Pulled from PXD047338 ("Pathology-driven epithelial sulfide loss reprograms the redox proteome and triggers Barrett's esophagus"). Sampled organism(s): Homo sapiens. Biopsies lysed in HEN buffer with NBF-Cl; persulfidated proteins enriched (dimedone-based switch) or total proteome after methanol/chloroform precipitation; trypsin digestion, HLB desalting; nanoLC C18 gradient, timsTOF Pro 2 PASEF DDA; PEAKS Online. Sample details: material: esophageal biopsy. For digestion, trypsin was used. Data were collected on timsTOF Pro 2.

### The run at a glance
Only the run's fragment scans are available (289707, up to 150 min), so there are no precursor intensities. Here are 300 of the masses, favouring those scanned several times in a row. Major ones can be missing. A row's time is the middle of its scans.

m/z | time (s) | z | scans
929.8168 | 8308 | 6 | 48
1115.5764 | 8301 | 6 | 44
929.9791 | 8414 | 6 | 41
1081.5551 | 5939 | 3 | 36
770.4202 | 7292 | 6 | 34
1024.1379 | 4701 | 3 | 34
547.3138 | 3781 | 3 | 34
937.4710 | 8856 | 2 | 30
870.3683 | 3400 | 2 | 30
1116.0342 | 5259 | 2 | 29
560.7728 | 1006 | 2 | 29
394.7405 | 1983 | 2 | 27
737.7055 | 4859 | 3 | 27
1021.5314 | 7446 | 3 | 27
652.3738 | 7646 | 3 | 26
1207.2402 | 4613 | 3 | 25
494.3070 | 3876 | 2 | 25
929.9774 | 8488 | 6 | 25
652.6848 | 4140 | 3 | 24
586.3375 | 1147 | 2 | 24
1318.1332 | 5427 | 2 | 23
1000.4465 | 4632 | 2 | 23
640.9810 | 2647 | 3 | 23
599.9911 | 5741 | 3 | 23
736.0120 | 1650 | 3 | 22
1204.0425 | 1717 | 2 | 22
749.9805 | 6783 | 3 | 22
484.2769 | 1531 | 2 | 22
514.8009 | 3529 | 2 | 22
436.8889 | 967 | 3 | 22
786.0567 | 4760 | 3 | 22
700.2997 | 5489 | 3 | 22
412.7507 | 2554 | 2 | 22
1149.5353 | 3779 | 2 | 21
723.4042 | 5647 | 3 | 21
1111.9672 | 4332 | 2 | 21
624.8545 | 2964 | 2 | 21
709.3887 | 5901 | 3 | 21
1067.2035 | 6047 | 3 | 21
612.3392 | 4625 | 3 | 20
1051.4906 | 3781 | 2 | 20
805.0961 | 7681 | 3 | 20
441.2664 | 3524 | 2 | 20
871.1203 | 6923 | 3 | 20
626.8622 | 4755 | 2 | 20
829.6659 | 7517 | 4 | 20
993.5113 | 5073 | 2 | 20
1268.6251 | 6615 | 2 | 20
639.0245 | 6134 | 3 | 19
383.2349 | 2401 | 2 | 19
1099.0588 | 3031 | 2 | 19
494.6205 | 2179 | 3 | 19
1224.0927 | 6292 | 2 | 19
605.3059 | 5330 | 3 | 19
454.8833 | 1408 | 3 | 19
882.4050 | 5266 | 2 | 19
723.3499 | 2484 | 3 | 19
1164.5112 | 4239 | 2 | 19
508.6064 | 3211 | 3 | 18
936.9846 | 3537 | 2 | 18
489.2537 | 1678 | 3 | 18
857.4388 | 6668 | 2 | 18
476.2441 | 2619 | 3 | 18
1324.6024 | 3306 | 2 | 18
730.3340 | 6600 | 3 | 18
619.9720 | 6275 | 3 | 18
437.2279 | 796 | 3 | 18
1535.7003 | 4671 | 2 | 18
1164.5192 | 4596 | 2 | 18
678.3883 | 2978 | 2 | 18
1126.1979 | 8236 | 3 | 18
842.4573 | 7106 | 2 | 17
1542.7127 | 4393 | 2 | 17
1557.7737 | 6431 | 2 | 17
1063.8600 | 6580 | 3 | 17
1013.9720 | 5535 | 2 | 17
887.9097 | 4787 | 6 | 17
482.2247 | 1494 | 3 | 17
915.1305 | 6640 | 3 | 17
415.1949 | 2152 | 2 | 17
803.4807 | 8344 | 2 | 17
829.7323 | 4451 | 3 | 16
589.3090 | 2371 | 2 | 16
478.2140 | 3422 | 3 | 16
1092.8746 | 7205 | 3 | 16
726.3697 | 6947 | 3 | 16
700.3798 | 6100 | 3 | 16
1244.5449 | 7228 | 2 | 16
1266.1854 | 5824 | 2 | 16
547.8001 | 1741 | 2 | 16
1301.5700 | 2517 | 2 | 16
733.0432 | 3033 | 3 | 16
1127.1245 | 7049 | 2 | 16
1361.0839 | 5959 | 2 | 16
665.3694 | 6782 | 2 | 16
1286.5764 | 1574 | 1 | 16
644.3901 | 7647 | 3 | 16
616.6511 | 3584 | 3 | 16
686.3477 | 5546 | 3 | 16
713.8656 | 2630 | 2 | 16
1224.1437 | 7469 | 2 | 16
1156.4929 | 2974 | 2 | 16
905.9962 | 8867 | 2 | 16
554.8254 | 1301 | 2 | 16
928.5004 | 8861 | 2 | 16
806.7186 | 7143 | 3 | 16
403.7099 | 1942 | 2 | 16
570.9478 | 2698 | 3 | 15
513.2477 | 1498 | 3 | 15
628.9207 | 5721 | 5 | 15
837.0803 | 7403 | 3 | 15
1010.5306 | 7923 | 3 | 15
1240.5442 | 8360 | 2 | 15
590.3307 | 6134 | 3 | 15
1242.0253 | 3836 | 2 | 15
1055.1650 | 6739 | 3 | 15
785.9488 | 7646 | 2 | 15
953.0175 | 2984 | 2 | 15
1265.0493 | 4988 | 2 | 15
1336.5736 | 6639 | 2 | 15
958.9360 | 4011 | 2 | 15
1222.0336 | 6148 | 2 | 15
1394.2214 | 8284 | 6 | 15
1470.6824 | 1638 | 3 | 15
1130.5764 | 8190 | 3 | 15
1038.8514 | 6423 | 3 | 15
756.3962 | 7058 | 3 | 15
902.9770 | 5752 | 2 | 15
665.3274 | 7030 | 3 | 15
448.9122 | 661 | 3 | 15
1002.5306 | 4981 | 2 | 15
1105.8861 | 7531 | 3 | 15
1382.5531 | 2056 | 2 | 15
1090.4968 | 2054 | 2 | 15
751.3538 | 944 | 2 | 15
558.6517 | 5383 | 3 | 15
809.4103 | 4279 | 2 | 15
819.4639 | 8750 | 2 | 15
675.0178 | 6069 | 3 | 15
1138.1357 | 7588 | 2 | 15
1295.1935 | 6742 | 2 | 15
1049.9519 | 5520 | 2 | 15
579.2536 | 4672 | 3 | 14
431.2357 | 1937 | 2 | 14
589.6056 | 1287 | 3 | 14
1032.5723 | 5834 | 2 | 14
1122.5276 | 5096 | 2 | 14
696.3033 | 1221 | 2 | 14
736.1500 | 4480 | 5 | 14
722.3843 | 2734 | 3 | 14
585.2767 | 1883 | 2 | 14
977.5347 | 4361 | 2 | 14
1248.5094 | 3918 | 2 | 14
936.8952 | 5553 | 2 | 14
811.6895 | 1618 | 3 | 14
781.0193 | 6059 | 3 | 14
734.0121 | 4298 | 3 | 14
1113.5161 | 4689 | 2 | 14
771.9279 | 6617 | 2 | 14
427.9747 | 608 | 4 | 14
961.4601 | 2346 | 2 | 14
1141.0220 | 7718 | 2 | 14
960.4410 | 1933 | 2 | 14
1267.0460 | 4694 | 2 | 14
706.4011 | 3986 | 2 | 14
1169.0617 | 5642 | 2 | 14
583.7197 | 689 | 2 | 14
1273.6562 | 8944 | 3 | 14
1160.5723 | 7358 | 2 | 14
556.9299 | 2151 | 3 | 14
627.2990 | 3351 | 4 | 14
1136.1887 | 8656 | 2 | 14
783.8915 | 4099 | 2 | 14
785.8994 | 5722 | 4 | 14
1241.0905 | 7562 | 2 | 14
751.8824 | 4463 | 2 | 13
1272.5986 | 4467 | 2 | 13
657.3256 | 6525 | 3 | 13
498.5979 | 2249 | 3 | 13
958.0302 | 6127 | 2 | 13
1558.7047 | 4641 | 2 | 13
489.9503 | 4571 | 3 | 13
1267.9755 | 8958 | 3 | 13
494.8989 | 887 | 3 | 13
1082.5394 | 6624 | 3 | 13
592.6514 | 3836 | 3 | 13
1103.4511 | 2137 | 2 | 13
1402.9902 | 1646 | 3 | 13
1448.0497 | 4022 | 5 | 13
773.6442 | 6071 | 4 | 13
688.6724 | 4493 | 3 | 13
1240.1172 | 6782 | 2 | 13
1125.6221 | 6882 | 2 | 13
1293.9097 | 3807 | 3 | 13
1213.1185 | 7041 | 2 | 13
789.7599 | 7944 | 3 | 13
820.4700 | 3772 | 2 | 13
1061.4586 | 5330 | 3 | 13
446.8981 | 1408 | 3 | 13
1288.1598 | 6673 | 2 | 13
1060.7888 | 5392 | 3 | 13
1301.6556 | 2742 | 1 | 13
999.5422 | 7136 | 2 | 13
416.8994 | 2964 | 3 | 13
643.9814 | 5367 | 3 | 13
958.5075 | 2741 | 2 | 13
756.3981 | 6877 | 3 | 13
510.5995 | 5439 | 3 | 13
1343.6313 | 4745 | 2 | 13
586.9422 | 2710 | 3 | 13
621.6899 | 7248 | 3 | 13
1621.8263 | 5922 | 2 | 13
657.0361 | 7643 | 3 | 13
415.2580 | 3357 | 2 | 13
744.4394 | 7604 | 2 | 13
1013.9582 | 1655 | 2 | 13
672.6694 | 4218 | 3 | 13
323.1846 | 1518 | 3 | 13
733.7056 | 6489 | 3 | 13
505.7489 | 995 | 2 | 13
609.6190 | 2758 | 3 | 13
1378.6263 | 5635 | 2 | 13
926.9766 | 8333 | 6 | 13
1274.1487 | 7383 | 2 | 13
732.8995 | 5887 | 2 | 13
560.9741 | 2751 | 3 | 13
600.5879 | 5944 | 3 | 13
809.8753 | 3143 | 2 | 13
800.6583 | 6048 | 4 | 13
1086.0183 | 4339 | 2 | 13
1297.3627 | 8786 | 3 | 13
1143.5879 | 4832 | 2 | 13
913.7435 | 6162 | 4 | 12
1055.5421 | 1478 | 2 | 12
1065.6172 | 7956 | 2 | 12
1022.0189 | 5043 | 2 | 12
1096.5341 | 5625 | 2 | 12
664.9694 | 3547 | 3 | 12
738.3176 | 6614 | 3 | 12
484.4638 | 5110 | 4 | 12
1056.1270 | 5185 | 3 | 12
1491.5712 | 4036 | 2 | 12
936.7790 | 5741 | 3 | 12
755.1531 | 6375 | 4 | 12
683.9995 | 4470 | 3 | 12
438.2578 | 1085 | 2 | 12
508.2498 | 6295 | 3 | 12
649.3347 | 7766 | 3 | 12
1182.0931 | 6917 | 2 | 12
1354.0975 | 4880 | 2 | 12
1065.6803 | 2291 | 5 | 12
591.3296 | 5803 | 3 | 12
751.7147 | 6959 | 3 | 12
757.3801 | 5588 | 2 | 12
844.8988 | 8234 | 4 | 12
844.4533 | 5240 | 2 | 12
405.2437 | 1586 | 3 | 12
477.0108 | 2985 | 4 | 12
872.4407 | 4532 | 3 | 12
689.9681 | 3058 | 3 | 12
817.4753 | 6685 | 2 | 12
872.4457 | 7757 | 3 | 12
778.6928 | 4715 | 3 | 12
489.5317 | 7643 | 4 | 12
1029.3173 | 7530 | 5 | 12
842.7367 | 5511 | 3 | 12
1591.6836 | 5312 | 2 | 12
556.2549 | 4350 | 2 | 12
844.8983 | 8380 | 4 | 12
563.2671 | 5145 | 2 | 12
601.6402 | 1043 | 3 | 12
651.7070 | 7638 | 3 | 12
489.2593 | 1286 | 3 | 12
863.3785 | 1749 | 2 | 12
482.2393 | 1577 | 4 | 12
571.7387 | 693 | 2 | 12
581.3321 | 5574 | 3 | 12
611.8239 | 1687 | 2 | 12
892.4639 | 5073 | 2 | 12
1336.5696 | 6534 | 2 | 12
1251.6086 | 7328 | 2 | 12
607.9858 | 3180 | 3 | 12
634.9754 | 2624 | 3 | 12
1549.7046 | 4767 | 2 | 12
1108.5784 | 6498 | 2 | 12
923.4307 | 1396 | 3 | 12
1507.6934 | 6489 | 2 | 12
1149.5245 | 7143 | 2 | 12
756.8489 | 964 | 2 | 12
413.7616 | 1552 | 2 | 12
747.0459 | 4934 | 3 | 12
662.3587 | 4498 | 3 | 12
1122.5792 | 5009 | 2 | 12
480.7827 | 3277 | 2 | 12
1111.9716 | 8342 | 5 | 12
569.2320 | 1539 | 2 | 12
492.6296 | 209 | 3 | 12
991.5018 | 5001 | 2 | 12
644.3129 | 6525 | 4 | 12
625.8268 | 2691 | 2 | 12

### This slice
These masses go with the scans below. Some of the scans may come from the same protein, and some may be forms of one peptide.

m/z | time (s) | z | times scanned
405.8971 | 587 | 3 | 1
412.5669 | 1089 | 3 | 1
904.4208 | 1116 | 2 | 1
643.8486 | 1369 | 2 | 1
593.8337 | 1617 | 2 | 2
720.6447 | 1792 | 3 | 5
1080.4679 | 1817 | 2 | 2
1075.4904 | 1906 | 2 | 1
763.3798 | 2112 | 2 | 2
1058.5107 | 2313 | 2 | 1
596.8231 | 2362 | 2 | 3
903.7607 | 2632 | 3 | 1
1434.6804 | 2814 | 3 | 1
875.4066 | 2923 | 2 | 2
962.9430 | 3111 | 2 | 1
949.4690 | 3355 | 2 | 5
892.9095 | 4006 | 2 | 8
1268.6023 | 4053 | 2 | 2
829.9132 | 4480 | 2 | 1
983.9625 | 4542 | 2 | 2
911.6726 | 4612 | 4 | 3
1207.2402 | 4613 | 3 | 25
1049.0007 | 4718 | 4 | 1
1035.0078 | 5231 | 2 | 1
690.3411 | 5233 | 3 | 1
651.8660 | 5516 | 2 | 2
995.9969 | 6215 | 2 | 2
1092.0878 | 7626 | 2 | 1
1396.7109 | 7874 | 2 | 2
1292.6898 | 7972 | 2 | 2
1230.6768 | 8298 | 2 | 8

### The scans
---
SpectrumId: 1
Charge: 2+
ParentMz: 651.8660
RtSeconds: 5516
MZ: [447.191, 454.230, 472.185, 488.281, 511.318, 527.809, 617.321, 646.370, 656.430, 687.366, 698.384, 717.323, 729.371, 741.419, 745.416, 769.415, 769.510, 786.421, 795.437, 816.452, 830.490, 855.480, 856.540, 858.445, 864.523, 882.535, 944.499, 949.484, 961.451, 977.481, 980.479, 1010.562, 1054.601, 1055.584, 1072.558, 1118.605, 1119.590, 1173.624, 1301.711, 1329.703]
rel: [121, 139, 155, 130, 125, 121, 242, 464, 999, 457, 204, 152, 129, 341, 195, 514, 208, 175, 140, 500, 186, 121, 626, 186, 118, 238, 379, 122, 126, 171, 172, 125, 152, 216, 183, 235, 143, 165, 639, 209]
Peaks accounted for:
ion	m/z
y6+	656.430
y8+	856.540
y10+	1118.605
y7+	769.510
y10-CH4SO+	1054.601
b4+	447.191
Matches:
1. ALDM[Oxidation]SLPSLVLK: good
From: Tyrosine-protein phosphatase non-receptor type 13 (PTPN13, Q12923)

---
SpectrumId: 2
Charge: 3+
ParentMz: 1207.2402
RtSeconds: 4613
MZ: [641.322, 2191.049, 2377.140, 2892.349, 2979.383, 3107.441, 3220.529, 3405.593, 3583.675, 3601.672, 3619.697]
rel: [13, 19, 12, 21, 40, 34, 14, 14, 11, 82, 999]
Peaks accounted for:
ion	m/z
precursor+	3619.697
y28+	2979.383
y29+	3107.441
y27+	2892.349
y20+	2191.049
y32+	3405.593
y30+	3220.529
b6+	641.322
y22+	2377.140
Matches:
1. VDNALQSGNSQESVTEQDSKDSTYSLSSTLTLSK: tentative
From: Immunoglobulin kappa light chain (P0DOX7) (or a close relative), if the peptide is right

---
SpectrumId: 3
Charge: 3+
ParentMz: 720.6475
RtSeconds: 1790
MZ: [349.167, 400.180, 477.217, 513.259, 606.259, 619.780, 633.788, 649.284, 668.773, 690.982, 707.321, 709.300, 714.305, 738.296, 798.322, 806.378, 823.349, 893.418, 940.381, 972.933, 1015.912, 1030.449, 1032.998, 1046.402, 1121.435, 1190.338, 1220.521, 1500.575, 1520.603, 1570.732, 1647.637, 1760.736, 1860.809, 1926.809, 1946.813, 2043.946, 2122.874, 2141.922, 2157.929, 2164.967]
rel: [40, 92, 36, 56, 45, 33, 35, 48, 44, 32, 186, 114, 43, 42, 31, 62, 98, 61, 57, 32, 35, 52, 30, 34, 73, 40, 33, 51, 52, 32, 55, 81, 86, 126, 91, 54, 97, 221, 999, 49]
Peaks accounted for:
ion	m/z
y6+	707.321
b18+	1926.809
b4+	400.180
y16+	1760.736
y7+	806.378
y8+	893.418
b5+	513.259
y15+	1647.637
y5+	606.259
y3+	349.167
y4+	477.217
y9+	1046.402
Matches:
1. VDNALQSGNSQESVTEQDSK + an aluminium ion in place of three protons (+23.958 Da) (site open): tentative
From: Immunoglobulin kappa light chain (P0DOX7) (or a close relative), if the peptide is right

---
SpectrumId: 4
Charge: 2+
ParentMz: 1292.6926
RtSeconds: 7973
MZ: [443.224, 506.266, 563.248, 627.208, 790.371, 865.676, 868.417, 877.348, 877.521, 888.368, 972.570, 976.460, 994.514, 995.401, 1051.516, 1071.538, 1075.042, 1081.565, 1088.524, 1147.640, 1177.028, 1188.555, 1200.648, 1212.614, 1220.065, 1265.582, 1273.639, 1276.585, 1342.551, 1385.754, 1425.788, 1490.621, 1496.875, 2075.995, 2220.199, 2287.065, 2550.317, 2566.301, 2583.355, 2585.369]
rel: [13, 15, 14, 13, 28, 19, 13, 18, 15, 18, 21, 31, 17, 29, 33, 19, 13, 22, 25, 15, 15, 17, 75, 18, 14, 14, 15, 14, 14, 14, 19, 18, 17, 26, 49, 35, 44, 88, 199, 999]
Peaks accounted for:
ion	m/z
b8+	790.371
b11+	1088.524
y13+	1496.875
b5+	563.248
b14+	1385.754
Matches:
1. SFEAQGGLANIAILNNNLNTLIQR: tentative
From: HLA class II histocompatibility antigen, DP alpha 1 chain (HLA-DPA1, P20036), if the peptide is right

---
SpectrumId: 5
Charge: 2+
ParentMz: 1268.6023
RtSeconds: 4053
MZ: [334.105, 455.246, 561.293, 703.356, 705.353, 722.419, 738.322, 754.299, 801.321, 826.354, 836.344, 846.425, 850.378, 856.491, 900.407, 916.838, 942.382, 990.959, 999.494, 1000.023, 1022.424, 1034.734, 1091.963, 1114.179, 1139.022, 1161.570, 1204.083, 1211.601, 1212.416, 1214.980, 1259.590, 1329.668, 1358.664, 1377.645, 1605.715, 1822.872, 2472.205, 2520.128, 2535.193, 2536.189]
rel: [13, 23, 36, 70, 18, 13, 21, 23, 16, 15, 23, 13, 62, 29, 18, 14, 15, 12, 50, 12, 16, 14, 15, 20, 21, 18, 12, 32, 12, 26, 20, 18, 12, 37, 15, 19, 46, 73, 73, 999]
Peaks accounted for:
ion	m/z
y6+	703.356
y7+	850.378
precursor-H2O++	1259.590
b8+	846.425
b13+	1358.664
Matches:
1. FIIGESQAGEQPTQTVM[Oxidation]PGQVM[Oxidation]R: tentative
From: Gephyrin (GPHN, Q9NQX3), if the peptide is right

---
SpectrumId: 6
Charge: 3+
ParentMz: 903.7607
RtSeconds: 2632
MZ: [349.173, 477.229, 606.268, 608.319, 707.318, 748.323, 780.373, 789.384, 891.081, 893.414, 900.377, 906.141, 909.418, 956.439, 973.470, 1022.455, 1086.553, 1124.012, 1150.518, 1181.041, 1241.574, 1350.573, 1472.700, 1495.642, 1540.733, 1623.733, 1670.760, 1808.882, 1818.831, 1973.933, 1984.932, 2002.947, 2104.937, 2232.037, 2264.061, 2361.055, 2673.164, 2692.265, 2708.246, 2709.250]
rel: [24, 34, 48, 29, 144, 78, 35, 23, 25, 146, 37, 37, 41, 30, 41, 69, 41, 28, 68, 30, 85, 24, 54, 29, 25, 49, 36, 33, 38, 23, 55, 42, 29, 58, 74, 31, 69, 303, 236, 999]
Peaks accounted for:
ion	m/z
precursor+	2709.250
y8+	893.414
y6+	707.318
y22++	1241.574
y14++	748.323
y21+	2264.061
y9+	1022.455
y10+	1150.518
b18-H2O+	1984.932
b13+	1472.700
y15+	1623.733
y5+	606.268
b18+	2002.947
b9+	1086.553
b8+	973.470
b15-NH3+	1670.760
b14++	780.373
y4+	477.229
b21+	2361.055
b21++	1181.041
b8-NH3+	956.439
y14+	1495.642
y21-NH3++	1124.012
y3+	349.173
Matches:
1. VQW[Dioxidation]KVDNALQSGNSQESVTEQDSK: good
From: Immunoglobulin kappa light chain (P0DOX7) (or a close relative)

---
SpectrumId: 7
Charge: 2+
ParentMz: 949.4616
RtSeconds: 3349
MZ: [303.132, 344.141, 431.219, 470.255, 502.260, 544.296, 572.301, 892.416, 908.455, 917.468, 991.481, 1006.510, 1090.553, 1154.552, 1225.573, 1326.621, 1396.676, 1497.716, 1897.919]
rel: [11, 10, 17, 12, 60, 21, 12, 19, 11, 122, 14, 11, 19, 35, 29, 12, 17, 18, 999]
Peaks accounted for:
ion	m/z
precursor+	1897.919
precursor-CH4SO++	917.468
y4+	502.260
y9+	1154.552
y10+	1225.573
y7+	892.416
y9-CH4SO+	1090.553
b14+	1396.676
y8+	991.481
y11+	1326.621
b7+	572.301
b4+	303.132
b11+	1006.510
Matches:
1. GSSAVGLTAYVM[Oxidation]KDPETR: good
From: DNA replication licensing factor MCM4 (MCM4, P33991)

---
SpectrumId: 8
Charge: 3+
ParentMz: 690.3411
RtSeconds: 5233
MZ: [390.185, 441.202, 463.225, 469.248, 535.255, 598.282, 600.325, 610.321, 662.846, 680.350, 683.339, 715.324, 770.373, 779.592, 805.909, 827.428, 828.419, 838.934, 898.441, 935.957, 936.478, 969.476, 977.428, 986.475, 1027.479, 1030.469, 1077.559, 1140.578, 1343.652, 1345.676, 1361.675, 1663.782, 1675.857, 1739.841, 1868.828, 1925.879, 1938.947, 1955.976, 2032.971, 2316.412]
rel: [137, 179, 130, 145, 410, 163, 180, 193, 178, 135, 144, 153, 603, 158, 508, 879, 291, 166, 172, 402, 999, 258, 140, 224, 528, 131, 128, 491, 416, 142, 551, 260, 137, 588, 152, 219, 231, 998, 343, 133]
Peaks accounted for:
ion	m/z
y15+	1739.841
y8+	1027.479
y14++	805.909
y9+	1140.578
y17-H2O++	969.476
b4-H2O+	441.202
y11++	662.846
y7+	898.441
y15-CH4SO+	1675.857
Matches:
1. LSEEASQALIEAYVDM[Oxidation]RK: good
From: DNA replication licensing factor MCM4 (MCM4, P33991)

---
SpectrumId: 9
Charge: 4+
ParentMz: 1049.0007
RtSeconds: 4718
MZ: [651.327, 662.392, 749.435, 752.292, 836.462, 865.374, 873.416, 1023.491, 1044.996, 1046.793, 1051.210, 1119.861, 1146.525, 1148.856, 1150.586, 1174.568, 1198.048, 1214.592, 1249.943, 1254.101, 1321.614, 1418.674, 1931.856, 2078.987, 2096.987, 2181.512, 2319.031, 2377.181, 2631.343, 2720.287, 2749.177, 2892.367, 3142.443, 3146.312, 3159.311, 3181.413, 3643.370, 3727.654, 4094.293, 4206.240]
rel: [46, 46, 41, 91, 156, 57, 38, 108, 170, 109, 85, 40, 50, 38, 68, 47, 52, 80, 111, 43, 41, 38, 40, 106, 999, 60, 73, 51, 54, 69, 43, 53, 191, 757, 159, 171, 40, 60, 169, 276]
Peaks accounted for:
ion	m/z
y8+	836.462
y35+++	1249.943
b34-H2O+	3727.654
y27+	2892.367
y22+	2377.181
b11++	651.327
y7+	749.435
b30+++	1119.861
b31+++	1148.856
Matches:
1. VQW[Dioxidation]KVDNALQSGNSQESVTEQDSKDSTYSLSSTLTLSK: speculative
From: Immunoglobulin kappa light chain (P0DOX7) (or a close relative), if the peptide is right

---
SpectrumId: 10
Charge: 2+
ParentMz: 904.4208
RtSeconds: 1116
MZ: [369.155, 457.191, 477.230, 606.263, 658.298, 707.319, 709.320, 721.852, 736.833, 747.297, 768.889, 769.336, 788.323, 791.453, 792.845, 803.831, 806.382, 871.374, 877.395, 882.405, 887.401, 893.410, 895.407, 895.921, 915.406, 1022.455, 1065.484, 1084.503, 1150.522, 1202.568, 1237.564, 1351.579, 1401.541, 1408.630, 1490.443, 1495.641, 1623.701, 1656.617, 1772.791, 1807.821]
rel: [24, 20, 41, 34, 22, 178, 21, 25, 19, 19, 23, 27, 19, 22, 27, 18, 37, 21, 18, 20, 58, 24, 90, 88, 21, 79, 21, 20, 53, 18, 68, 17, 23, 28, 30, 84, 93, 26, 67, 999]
Relative to scan 6, this peptide measures about 901.43 Da lighter. The peaks in common include that scan's y4+, y5+, y6+, y8+, y9+, y10+, y14+ and y15+.
Peaks accounted for:
ion	m/z
precursor+	1807.821
y6+	707.319
y15+	1623.701
precursor-H2O++	895.407
precursor-NH3++	895.921
y14+	1495.641
y9+	1022.455
y11+	1237.564
y10+	1150.522
y4+	477.230
y7+	806.382
y5+	606.263
y13+	1408.630
b8-NH3+	769.336
y8+	893.410
b9+	915.406
b11-NH3+	1084.503
b12+	1202.568
y15-NH3++	803.831
y12+	1351.579
Matches:
1. ALQSGNSQESVTEQDSK: firm
From: Immunoglobulin kappa light chain (P0DOX7) (or a close relative)

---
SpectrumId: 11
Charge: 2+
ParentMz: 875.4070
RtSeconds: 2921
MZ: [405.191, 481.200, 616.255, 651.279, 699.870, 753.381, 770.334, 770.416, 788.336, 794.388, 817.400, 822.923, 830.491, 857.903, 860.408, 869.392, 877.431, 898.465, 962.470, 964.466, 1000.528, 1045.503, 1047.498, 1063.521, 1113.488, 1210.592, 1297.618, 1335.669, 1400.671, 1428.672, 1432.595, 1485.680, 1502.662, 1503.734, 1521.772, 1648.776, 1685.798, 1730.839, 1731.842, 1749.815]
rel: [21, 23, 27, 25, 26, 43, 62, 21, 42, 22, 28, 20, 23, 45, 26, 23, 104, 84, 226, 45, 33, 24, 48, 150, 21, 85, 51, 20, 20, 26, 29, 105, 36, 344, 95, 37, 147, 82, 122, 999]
Peaks accounted for:
ion	m/z
precursor+	1749.815
y8+	962.470
y9+	1063.521
y13+	1485.680
y10+	1210.592
b7-H2O+	770.334
y11+	1297.618
b7+	788.336
y14+	1648.776
b13+	1502.662
int(PM[Oxidation]YHA)	616.255
y9-H2O+	1045.503
Matches:
1. TYSTSFTPM[Oxidation]YHAVTK: firm
From: Glutathione reductase, mitochondrial (GSR, P00390)

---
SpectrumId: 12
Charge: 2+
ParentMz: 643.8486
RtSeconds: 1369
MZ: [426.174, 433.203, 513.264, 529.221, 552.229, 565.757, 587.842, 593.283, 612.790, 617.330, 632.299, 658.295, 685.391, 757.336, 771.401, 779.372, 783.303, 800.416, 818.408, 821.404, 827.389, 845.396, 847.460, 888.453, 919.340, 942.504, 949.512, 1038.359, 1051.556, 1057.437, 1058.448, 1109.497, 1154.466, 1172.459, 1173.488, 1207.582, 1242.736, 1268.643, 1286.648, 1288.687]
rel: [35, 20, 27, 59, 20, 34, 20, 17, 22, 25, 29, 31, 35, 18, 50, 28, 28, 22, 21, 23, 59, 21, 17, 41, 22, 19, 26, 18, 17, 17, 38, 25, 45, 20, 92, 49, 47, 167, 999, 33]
Peaks accounted for:
ion	m/z
b7+	771.401
b6+	658.295
b10-H2O+	1051.556
Matches:
1. SPTDKELVAQAK: tentative
From: Bcl-2-related ovarian killer protein (BOK, Q9UMX3), if the peptide is right

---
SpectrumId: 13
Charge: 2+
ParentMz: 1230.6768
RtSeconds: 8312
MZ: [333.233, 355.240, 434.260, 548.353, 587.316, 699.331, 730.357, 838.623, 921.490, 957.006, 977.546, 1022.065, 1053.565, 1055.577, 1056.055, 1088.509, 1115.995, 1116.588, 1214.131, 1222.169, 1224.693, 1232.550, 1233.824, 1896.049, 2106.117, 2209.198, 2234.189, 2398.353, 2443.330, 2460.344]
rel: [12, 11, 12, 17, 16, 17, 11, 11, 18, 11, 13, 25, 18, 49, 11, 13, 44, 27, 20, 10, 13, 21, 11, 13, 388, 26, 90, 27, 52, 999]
Peaks accounted for:
ion	m/z
precursor+	2460.344
y19+	2106.117
y20+	2234.189
b20-H2O+	2209.198
y19++	1053.565
b9+	977.546
y4+	434.260
precursor-NH3++	1222.169
Matches:
1. LLQPPAPIM[Oxidation]PLDTNWPLLTVSK: tentative
From: Coatomer subunit alpha (COPA, P53621), if the peptide is right

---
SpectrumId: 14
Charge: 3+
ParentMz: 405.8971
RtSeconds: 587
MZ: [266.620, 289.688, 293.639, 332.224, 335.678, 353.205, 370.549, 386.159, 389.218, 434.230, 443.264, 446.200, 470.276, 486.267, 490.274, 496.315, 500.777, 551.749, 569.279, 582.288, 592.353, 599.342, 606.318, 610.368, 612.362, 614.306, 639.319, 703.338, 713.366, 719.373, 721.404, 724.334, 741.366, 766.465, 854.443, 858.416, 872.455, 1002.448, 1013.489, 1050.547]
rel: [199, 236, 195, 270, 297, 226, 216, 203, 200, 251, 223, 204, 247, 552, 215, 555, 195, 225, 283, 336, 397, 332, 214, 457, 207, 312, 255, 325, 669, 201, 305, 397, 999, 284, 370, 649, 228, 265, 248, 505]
Peaks accounted for:
ion	m/z
y4+	496.315
b6-NH3+	703.338
y7++	443.264
b5+	606.318
y8++	500.777
Matches:
1. SKDFKNHVIK: good
From: Sorting nexin-1 (SNX1, Q13596)

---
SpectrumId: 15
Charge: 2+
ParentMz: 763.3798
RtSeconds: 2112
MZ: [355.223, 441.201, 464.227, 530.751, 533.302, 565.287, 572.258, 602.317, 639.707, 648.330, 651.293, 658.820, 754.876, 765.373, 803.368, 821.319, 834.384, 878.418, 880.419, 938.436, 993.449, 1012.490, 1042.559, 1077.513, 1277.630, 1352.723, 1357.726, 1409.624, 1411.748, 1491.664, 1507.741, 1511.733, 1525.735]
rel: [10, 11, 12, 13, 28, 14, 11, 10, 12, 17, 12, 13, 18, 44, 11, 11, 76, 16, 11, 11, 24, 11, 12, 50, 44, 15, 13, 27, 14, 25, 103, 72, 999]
Peaks accounted for:
ion	m/z
precursor+	1525.735
y8+	834.384
y10+	1077.513
y12+	1277.630
y5+	533.302
b9+	993.449
y6+	648.330
b8+	878.418
y10-NH3++	530.751
Matches:
1. FTSLDKGEN[Deamidated]GTLSR: fair
From: Calcineurin B homologous protein 1 (CHP1, Q99653), if the peptide is right

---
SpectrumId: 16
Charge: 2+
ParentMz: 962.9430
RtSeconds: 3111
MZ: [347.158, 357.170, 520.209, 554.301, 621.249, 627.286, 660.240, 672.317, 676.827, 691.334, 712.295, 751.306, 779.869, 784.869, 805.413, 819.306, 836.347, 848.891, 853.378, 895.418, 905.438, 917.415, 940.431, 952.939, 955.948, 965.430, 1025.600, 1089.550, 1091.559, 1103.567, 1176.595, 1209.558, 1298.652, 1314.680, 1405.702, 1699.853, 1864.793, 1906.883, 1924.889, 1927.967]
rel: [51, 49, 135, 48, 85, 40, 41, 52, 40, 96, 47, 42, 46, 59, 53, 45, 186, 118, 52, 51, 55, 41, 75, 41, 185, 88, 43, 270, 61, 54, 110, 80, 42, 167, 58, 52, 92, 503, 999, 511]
Peaks accounted for:
ion	m/z
precursor+	1924.889
y11+	1089.550
b7+	836.347
b4+	520.209
y16++	848.891
y12+	1176.595
y7+	691.334
b5+	621.249
y15++	784.869
y14+	1405.702
y17++	905.438
b3+	357.170
b7-NH3+	819.306
Matches:
1. DIQM[Dioxidation]TQSPSTLSASVGDR: tentative
From: Immunoglobulin kappa light chain (P0DOX7) (or a close relative), if the peptide is right

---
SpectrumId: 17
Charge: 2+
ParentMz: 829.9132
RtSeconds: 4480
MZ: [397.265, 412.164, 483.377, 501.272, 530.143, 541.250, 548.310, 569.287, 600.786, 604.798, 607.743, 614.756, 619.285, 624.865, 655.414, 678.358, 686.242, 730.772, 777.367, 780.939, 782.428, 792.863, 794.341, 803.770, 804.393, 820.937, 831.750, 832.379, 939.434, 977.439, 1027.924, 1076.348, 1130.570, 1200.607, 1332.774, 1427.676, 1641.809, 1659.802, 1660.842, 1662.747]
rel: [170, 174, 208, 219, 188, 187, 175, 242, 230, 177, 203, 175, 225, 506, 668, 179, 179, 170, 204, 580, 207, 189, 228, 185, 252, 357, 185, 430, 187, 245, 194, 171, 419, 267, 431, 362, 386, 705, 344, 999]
Peaks accounted for: none
Matches: unassigned

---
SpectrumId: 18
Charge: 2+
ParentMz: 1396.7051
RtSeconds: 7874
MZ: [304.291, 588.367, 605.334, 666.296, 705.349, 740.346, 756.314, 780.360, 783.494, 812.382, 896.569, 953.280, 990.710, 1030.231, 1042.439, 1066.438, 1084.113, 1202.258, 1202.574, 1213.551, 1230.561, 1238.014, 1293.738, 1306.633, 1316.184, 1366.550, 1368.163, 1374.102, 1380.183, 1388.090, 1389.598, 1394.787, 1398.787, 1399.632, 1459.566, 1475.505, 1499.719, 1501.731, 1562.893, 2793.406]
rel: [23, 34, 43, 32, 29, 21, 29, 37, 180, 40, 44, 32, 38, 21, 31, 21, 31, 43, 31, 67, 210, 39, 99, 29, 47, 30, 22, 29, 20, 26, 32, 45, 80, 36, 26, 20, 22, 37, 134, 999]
Peaks accounted for:
ion	m/z
b11+	1230.561
y7+	783.494
y15+	1562.893
y12+	1293.738
y13+	1394.787
y8+	896.569
b7+	812.382
a11+	1202.574
b9-H2O+	1042.439
b14+	1499.719
Matches:
1. TFITSDFM[Oxidation]TGIPATPGNEIPVEVVLK: tentative
From: GMP synthase [glutamine-hydrolyzing] (GMPS, P49915), if the peptide is right

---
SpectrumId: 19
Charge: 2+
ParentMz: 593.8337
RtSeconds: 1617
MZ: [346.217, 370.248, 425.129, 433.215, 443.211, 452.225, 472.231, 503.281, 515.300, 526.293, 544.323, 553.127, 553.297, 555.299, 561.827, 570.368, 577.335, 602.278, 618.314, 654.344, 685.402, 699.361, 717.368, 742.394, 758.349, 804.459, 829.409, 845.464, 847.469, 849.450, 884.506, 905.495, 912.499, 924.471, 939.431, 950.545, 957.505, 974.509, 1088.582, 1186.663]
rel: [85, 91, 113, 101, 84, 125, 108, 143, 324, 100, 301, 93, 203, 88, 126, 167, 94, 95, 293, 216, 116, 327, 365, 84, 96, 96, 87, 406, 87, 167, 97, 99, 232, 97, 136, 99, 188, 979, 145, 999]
Peaks accounted for:
ion	m/z
precursor+	1186.663
y8+	974.509
y7+	845.464
y6+	717.368
y6-H2O+	699.361
y5+	618.314
b8+	912.499
y8-NH3+	957.505
y4+	503.281
a8+	884.506
int(VDVE)	443.211
Matches:
1. VLEKVDVEQK: firm
From: Calcineurin B homologous protein 1 (CHP1, Q99653)

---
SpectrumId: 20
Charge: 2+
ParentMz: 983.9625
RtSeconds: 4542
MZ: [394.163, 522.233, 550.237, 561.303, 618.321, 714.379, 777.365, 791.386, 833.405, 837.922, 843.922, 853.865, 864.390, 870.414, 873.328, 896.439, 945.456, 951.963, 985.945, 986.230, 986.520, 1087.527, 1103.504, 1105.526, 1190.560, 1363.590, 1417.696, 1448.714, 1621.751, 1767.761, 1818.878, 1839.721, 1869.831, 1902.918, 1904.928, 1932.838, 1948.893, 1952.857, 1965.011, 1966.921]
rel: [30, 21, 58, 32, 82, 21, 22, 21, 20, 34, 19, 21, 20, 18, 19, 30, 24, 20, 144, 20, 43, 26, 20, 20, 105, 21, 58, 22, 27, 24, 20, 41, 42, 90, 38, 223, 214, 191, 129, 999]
Peaks accounted for:
ion	m/z
precursor+	1966.921
y11+	1190.560
y6+	618.321
y13+	1417.696
b5+	550.237
y5+	561.303
b7+	777.365
y7-NH3+	714.379
precursor-CH4SO++	951.963
b8+	864.390
Matches:
1. M[Oxidation]M[Oxidation]VGVNISDEQLGSIADR: good
From: Calcineurin B homologous protein 1 (CHP1, Q99653)

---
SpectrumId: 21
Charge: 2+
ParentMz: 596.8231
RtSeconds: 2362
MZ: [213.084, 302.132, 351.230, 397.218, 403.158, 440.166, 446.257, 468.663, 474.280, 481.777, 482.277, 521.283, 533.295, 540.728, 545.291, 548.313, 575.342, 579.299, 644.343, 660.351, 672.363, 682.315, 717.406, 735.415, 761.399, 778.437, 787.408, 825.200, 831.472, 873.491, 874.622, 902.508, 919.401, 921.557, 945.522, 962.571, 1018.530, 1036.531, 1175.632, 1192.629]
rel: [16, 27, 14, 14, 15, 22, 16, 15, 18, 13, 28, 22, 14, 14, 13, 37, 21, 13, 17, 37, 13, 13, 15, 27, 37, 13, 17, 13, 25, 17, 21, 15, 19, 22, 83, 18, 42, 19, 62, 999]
Peaks accounted for:
ion	m/z
y8-NH3+	945.522
b9+	1018.530
y5-NH3+	660.351
y6-NH3+	761.399
b3+	302.132
y8+	962.571
y7-H2O+	873.491
b2-H2O+	213.084
y7++	446.257
y6+	778.437
y8++	481.777
Matches:
1. TEALTQAFRR: good
From: RuvB-like 2 (RUVBL2, Q9Y230)

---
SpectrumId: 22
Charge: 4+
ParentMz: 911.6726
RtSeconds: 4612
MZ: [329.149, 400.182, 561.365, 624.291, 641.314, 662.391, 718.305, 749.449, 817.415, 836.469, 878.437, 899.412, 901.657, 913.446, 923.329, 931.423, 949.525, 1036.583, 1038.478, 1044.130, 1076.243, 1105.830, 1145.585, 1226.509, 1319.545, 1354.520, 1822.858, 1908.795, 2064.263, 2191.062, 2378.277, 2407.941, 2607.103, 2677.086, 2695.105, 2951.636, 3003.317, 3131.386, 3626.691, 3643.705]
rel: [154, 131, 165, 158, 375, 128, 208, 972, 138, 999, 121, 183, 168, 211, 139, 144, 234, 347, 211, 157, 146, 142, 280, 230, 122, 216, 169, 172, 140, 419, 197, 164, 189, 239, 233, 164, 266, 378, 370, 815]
Peaks accounted for:
ion	m/z
y8+	836.469
y7+	749.449
y20+	2191.062
y29+	3131.386
b6+	641.314
y10+	1036.583
y21++	1145.585
y28+	3003.317
b25-H2O+	2677.086
b25+	2695.105
b13+	1354.520
b9+	899.412
b18-H2O+	1908.795
y5+	561.365
b6-NH3+	624.291
b3+	329.149
y31+++	1105.830
b4+	400.182
Matches:
1. VDNALQSGNSQESVTEQDSKDSTYSLSSTLTLSK plus an aluminium ion in place of three protons (+23.958 Da), site not determined: tentative
From: Immunoglobulin kappa light chain (P0DOX7) (or a close relative), if the peptide is right

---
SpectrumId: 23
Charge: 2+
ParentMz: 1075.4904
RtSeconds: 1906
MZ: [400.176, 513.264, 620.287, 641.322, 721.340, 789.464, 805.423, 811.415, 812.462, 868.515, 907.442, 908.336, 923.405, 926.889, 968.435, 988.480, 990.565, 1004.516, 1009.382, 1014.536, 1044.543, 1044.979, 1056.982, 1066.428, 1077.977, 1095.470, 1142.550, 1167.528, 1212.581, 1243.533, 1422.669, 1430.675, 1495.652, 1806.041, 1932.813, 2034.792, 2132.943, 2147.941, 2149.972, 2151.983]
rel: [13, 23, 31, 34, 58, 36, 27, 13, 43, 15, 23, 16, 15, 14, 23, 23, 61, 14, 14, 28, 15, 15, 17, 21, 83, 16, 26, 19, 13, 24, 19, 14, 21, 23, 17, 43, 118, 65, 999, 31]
Peaks accounted for: none
Matches: unassigned

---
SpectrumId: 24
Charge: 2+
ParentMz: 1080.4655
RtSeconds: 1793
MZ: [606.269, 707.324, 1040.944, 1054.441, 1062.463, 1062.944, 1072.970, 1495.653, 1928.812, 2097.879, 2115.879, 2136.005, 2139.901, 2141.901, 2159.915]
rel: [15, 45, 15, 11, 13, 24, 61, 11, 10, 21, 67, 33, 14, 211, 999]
Peaks accounted for:
ion	m/z
precursor+	2159.915
y6+	707.324
y5+	606.269
y14+	1495.653
Matches:
1. VDNALQSGNSQESVTEQDSK with an aluminium ion in place of three protons (+23.958 Da) (unlocalised): tentative
From: Immunoglobulin kappa light chain (P0DOX7) (or a close relative), if the peptide is right

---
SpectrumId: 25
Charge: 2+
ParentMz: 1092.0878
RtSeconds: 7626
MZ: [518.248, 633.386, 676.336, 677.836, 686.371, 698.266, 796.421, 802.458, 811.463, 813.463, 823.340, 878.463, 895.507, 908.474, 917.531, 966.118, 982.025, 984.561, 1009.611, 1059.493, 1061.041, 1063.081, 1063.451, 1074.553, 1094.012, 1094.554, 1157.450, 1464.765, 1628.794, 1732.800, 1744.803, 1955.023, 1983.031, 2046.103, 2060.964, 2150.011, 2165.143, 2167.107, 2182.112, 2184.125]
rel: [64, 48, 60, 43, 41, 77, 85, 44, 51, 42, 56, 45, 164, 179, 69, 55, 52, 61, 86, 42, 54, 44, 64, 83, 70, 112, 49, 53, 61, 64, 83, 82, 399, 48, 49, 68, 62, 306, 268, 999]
Peaks accounted for: none
Matches: no reliable match

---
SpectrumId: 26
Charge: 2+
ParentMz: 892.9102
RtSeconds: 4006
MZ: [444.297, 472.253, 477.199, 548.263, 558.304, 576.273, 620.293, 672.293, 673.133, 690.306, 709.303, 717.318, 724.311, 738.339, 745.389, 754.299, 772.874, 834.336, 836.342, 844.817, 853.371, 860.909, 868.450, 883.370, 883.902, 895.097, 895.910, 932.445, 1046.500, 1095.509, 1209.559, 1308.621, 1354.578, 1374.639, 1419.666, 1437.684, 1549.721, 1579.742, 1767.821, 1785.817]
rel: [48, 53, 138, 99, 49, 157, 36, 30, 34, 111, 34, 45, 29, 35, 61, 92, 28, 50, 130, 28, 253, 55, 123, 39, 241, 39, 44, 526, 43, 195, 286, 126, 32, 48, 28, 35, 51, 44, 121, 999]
Peaks accounted for: none
Matches: no peptide assigned

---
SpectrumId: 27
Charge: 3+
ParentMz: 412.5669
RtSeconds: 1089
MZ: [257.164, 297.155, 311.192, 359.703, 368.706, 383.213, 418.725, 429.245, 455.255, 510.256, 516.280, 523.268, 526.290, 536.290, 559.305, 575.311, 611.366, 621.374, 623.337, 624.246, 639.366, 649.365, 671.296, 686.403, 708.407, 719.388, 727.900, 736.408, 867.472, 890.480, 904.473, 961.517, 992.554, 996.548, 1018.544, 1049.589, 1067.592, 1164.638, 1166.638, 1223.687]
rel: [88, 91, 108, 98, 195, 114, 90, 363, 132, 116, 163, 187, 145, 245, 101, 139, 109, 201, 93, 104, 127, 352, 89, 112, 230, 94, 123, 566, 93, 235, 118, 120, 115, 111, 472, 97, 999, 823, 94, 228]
Peaks accounted for:
ion	m/z
y10+	1067.592
y11+	1164.638
y4+	429.245
b11-H2O++	536.290
y5+	516.280
b10+	961.517
y9-H2O+	992.554
y10-H2O+	1049.589
Matches:
1. APGRPQLSPGQK: good
From: Neutrophil cytosol factor 2 (NCF2, P19878)

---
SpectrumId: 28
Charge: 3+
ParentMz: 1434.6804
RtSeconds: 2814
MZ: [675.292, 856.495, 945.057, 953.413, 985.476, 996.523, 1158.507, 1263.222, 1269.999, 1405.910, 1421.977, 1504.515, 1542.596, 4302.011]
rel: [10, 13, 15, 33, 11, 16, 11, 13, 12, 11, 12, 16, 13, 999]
Peaks accounted for: none
Matches: no reliable match

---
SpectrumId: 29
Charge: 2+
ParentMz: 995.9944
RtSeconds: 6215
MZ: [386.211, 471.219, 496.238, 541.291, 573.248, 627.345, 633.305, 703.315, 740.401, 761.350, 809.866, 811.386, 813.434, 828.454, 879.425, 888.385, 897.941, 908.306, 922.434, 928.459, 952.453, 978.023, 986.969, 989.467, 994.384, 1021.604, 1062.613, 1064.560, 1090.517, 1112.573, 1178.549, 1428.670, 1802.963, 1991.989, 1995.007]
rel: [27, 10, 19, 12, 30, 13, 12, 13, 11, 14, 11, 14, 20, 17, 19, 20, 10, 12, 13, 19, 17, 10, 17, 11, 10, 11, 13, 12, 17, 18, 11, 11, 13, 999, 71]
Peaks accounted for:
ion	m/z
b7+	813.434
b8+	928.459
y7+	879.425
b10+	1112.573
b6+	627.345
y10+	1178.549
Matches:
1. GLTVQQWDALYTDLPN[Deamidated]R: speculative
From: Phosphoacetylglucosamine mutase (PGM3, O95394), if the peptide is right

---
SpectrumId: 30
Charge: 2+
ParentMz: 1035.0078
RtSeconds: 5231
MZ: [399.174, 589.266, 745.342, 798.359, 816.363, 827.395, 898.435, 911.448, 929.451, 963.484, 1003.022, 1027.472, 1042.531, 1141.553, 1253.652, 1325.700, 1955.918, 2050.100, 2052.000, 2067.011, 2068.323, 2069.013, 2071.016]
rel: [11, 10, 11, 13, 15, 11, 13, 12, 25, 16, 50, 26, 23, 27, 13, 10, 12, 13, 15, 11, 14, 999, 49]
Peaks accounted for:
ion	m/z
precursor+	2069.013
y8+	1027.472
b9+	929.451
b10+	1042.531
y8-CH4SO+	963.484
b8+	816.363
b8-H2O+	798.359
y10+	1253.652
y7+	898.435
b9-H2O+	911.448
y17+	1955.918
y6+	827.395
b7+	745.342
Matches:
1. LSEEASQALIEAYVDM[Oxidation]RK: good
From: DNA replication licensing factor MCM4 (MCM4, P33991)

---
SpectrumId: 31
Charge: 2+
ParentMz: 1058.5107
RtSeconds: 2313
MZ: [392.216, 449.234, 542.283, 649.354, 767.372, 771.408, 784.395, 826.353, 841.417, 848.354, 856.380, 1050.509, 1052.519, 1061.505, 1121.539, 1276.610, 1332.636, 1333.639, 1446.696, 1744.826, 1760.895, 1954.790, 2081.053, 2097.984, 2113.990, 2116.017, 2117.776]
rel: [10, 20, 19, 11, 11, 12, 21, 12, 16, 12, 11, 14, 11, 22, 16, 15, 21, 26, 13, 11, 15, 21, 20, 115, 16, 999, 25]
Peaks accounted for:
ion	m/z
precursor+	2116.017
y16+ M+1	1333.639
y16+	1332.636
b8+	784.395
y5+	449.234
b6+	542.283
b9+	841.417
y13+	1121.539
b15-NH3+	1276.610
y17+	1446.696
b12+	1052.519
b8-NH3+	767.372
y7+	649.354
y4+	392.216
Matches:
1. NAVASVQNGPGGGPSSSSIGSASK: good
From: THO complex subunit 2 (THOC2, Q8NI27)

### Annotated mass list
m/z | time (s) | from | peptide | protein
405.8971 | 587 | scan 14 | SKDFKNHVIK | SNX1
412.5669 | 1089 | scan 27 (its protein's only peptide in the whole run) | APGRPQLSPGQK | NCF2 (rests on one peptide)
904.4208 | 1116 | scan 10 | ALQSGNSQESVTEQDSK | Immunoglobulin kappa light chain (P0DOX7) (or a close relative)
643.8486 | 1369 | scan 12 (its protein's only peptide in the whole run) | SPTDKELVAQAK (uncertain) | BOK, if the peptide is right (rests on one peptide)
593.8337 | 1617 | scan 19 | VLEKVDVEQK | CHP1
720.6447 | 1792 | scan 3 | VDNALQSGNSQESVTEQDSK, carrying an aluminium ion in place of three protons (+23.958 Da) at an undetermined site (only a guess) | Immunoglobulin kappa light chain (P0DOX7) (or a close relative), if the peptide is right
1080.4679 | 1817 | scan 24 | VDNALQSGNSQESVTEQDSK and an aluminium ion in place of three protons (+23.958 Da), position not fixed by the fragments (only a guess) | Immunoglobulin kappa light chain (P0DOX7) (or a close relative), if the peptide is right
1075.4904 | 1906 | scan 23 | not assigned | -
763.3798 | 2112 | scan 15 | FTSLDKGEN[Deamidated]GTLSR (uncertain) | CHP1, if the peptide is right
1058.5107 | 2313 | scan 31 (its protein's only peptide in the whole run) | NAVASVQNGPGGGPSSSSIGSASK | THOC2 (rests on one peptide)
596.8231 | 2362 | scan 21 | TEALTQAFRR | RUVBL2
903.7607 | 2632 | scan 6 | VQW[Dioxidation]KVDNALQSGNSQESVTEQDSK | Immunoglobulin kappa light chain (P0DOX7) (or a close relative)
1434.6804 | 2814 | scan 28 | not assigned | -
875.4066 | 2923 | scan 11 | TYSTSFTPM[Oxidation]YHAVTK | GSR
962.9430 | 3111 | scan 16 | DIQM[Dioxidation]TQSPSTLSASVGDR (only a guess) | Immunoglobulin kappa light chain (P0DOX7) (or a close relative), if the peptide is right
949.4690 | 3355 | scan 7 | GSSAVGLTAYVM[Oxidation]KDPETR | MCM4
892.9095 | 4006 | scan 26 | not assigned | -
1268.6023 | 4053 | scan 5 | FIIGESQAGEQPTQTVM[Oxidation]PGQVM[Oxidation]R (uncertain) | GPHN, if the peptide is right
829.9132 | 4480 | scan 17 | not assigned | -
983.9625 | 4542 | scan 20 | M[Oxidation]M[Oxidation]VGVNISDEQLGSIADR | CHP1
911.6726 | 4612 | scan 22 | VDNALQSGNSQESVTEQDSKDSTYSLSSTLTLSK plus an aluminium ion in place of three protons (+23.958 Da), site not determined (only a guess) | Immunoglobulin kappa light chain (P0DOX7) (or a close relative), if the peptide is right
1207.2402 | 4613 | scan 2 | VDNALQSGNSQESVTEQDSKDSTYSLSSTLTLSK (uncertain) | Immunoglobulin kappa light chain (P0DOX7) (or a close relative), if the peptide is right
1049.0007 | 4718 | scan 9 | VQW[Dioxidation]KVDNALQSGNSQESVTEQDSKDSTYSLSSTLTLSK (only a guess) | Immunoglobulin kappa light chain (P0DOX7) (or a close relative), if the peptide is right
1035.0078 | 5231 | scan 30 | LSEEASQALIEAYVDM[Oxidation]RK | MCM4
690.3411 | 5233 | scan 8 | LSEEASQALIEAYVDM[Oxidation]RK | MCM4
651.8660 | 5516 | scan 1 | ALDM[Oxidation]SLPSLVLK | PTPN13
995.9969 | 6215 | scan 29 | GLTVQQWDALYTDLPN[Deamidated]R (only a guess) | PGM3, if the peptide is right
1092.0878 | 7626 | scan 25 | not assigned | -
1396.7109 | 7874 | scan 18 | TFITSDFM[Oxidation]TGIPATPGNEIPVEVVLK (uncertain) | GMPS, if the peptide is right
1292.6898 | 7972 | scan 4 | SFEAQGGLANIAILNNNLNTLIQR (uncertain) | HLA-DPA1, if the peptide is right
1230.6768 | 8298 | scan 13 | LLQPPAPIM[Oxidation]PLDTNWPLLTVSK (uncertain) | COPA, if the peptide is right

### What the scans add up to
- Scans 6 and 10: 2 peptides of Immunoglobulin kappa light chain (P0DOX7). These scans cover residues 146-169 of its 214 residues. Each could also come from a close relative. Scans 2, 3, 9, 16, 22 and 24 may belong here too.
- Scans 7, 8 and 30: 2 peptides of DNA replication licensing factor MCM4 (MCM4, P33991). These scans cover residues 537-554 and 702-719 of its 863 residues.
- Scans 19 and 20: 2 peptides of Calcineurin B homologous protein 1 (CHP1, Q99653). These scans cover residues 141-158 and 179-188 of its 195 residues. Scan 15 may belong here too.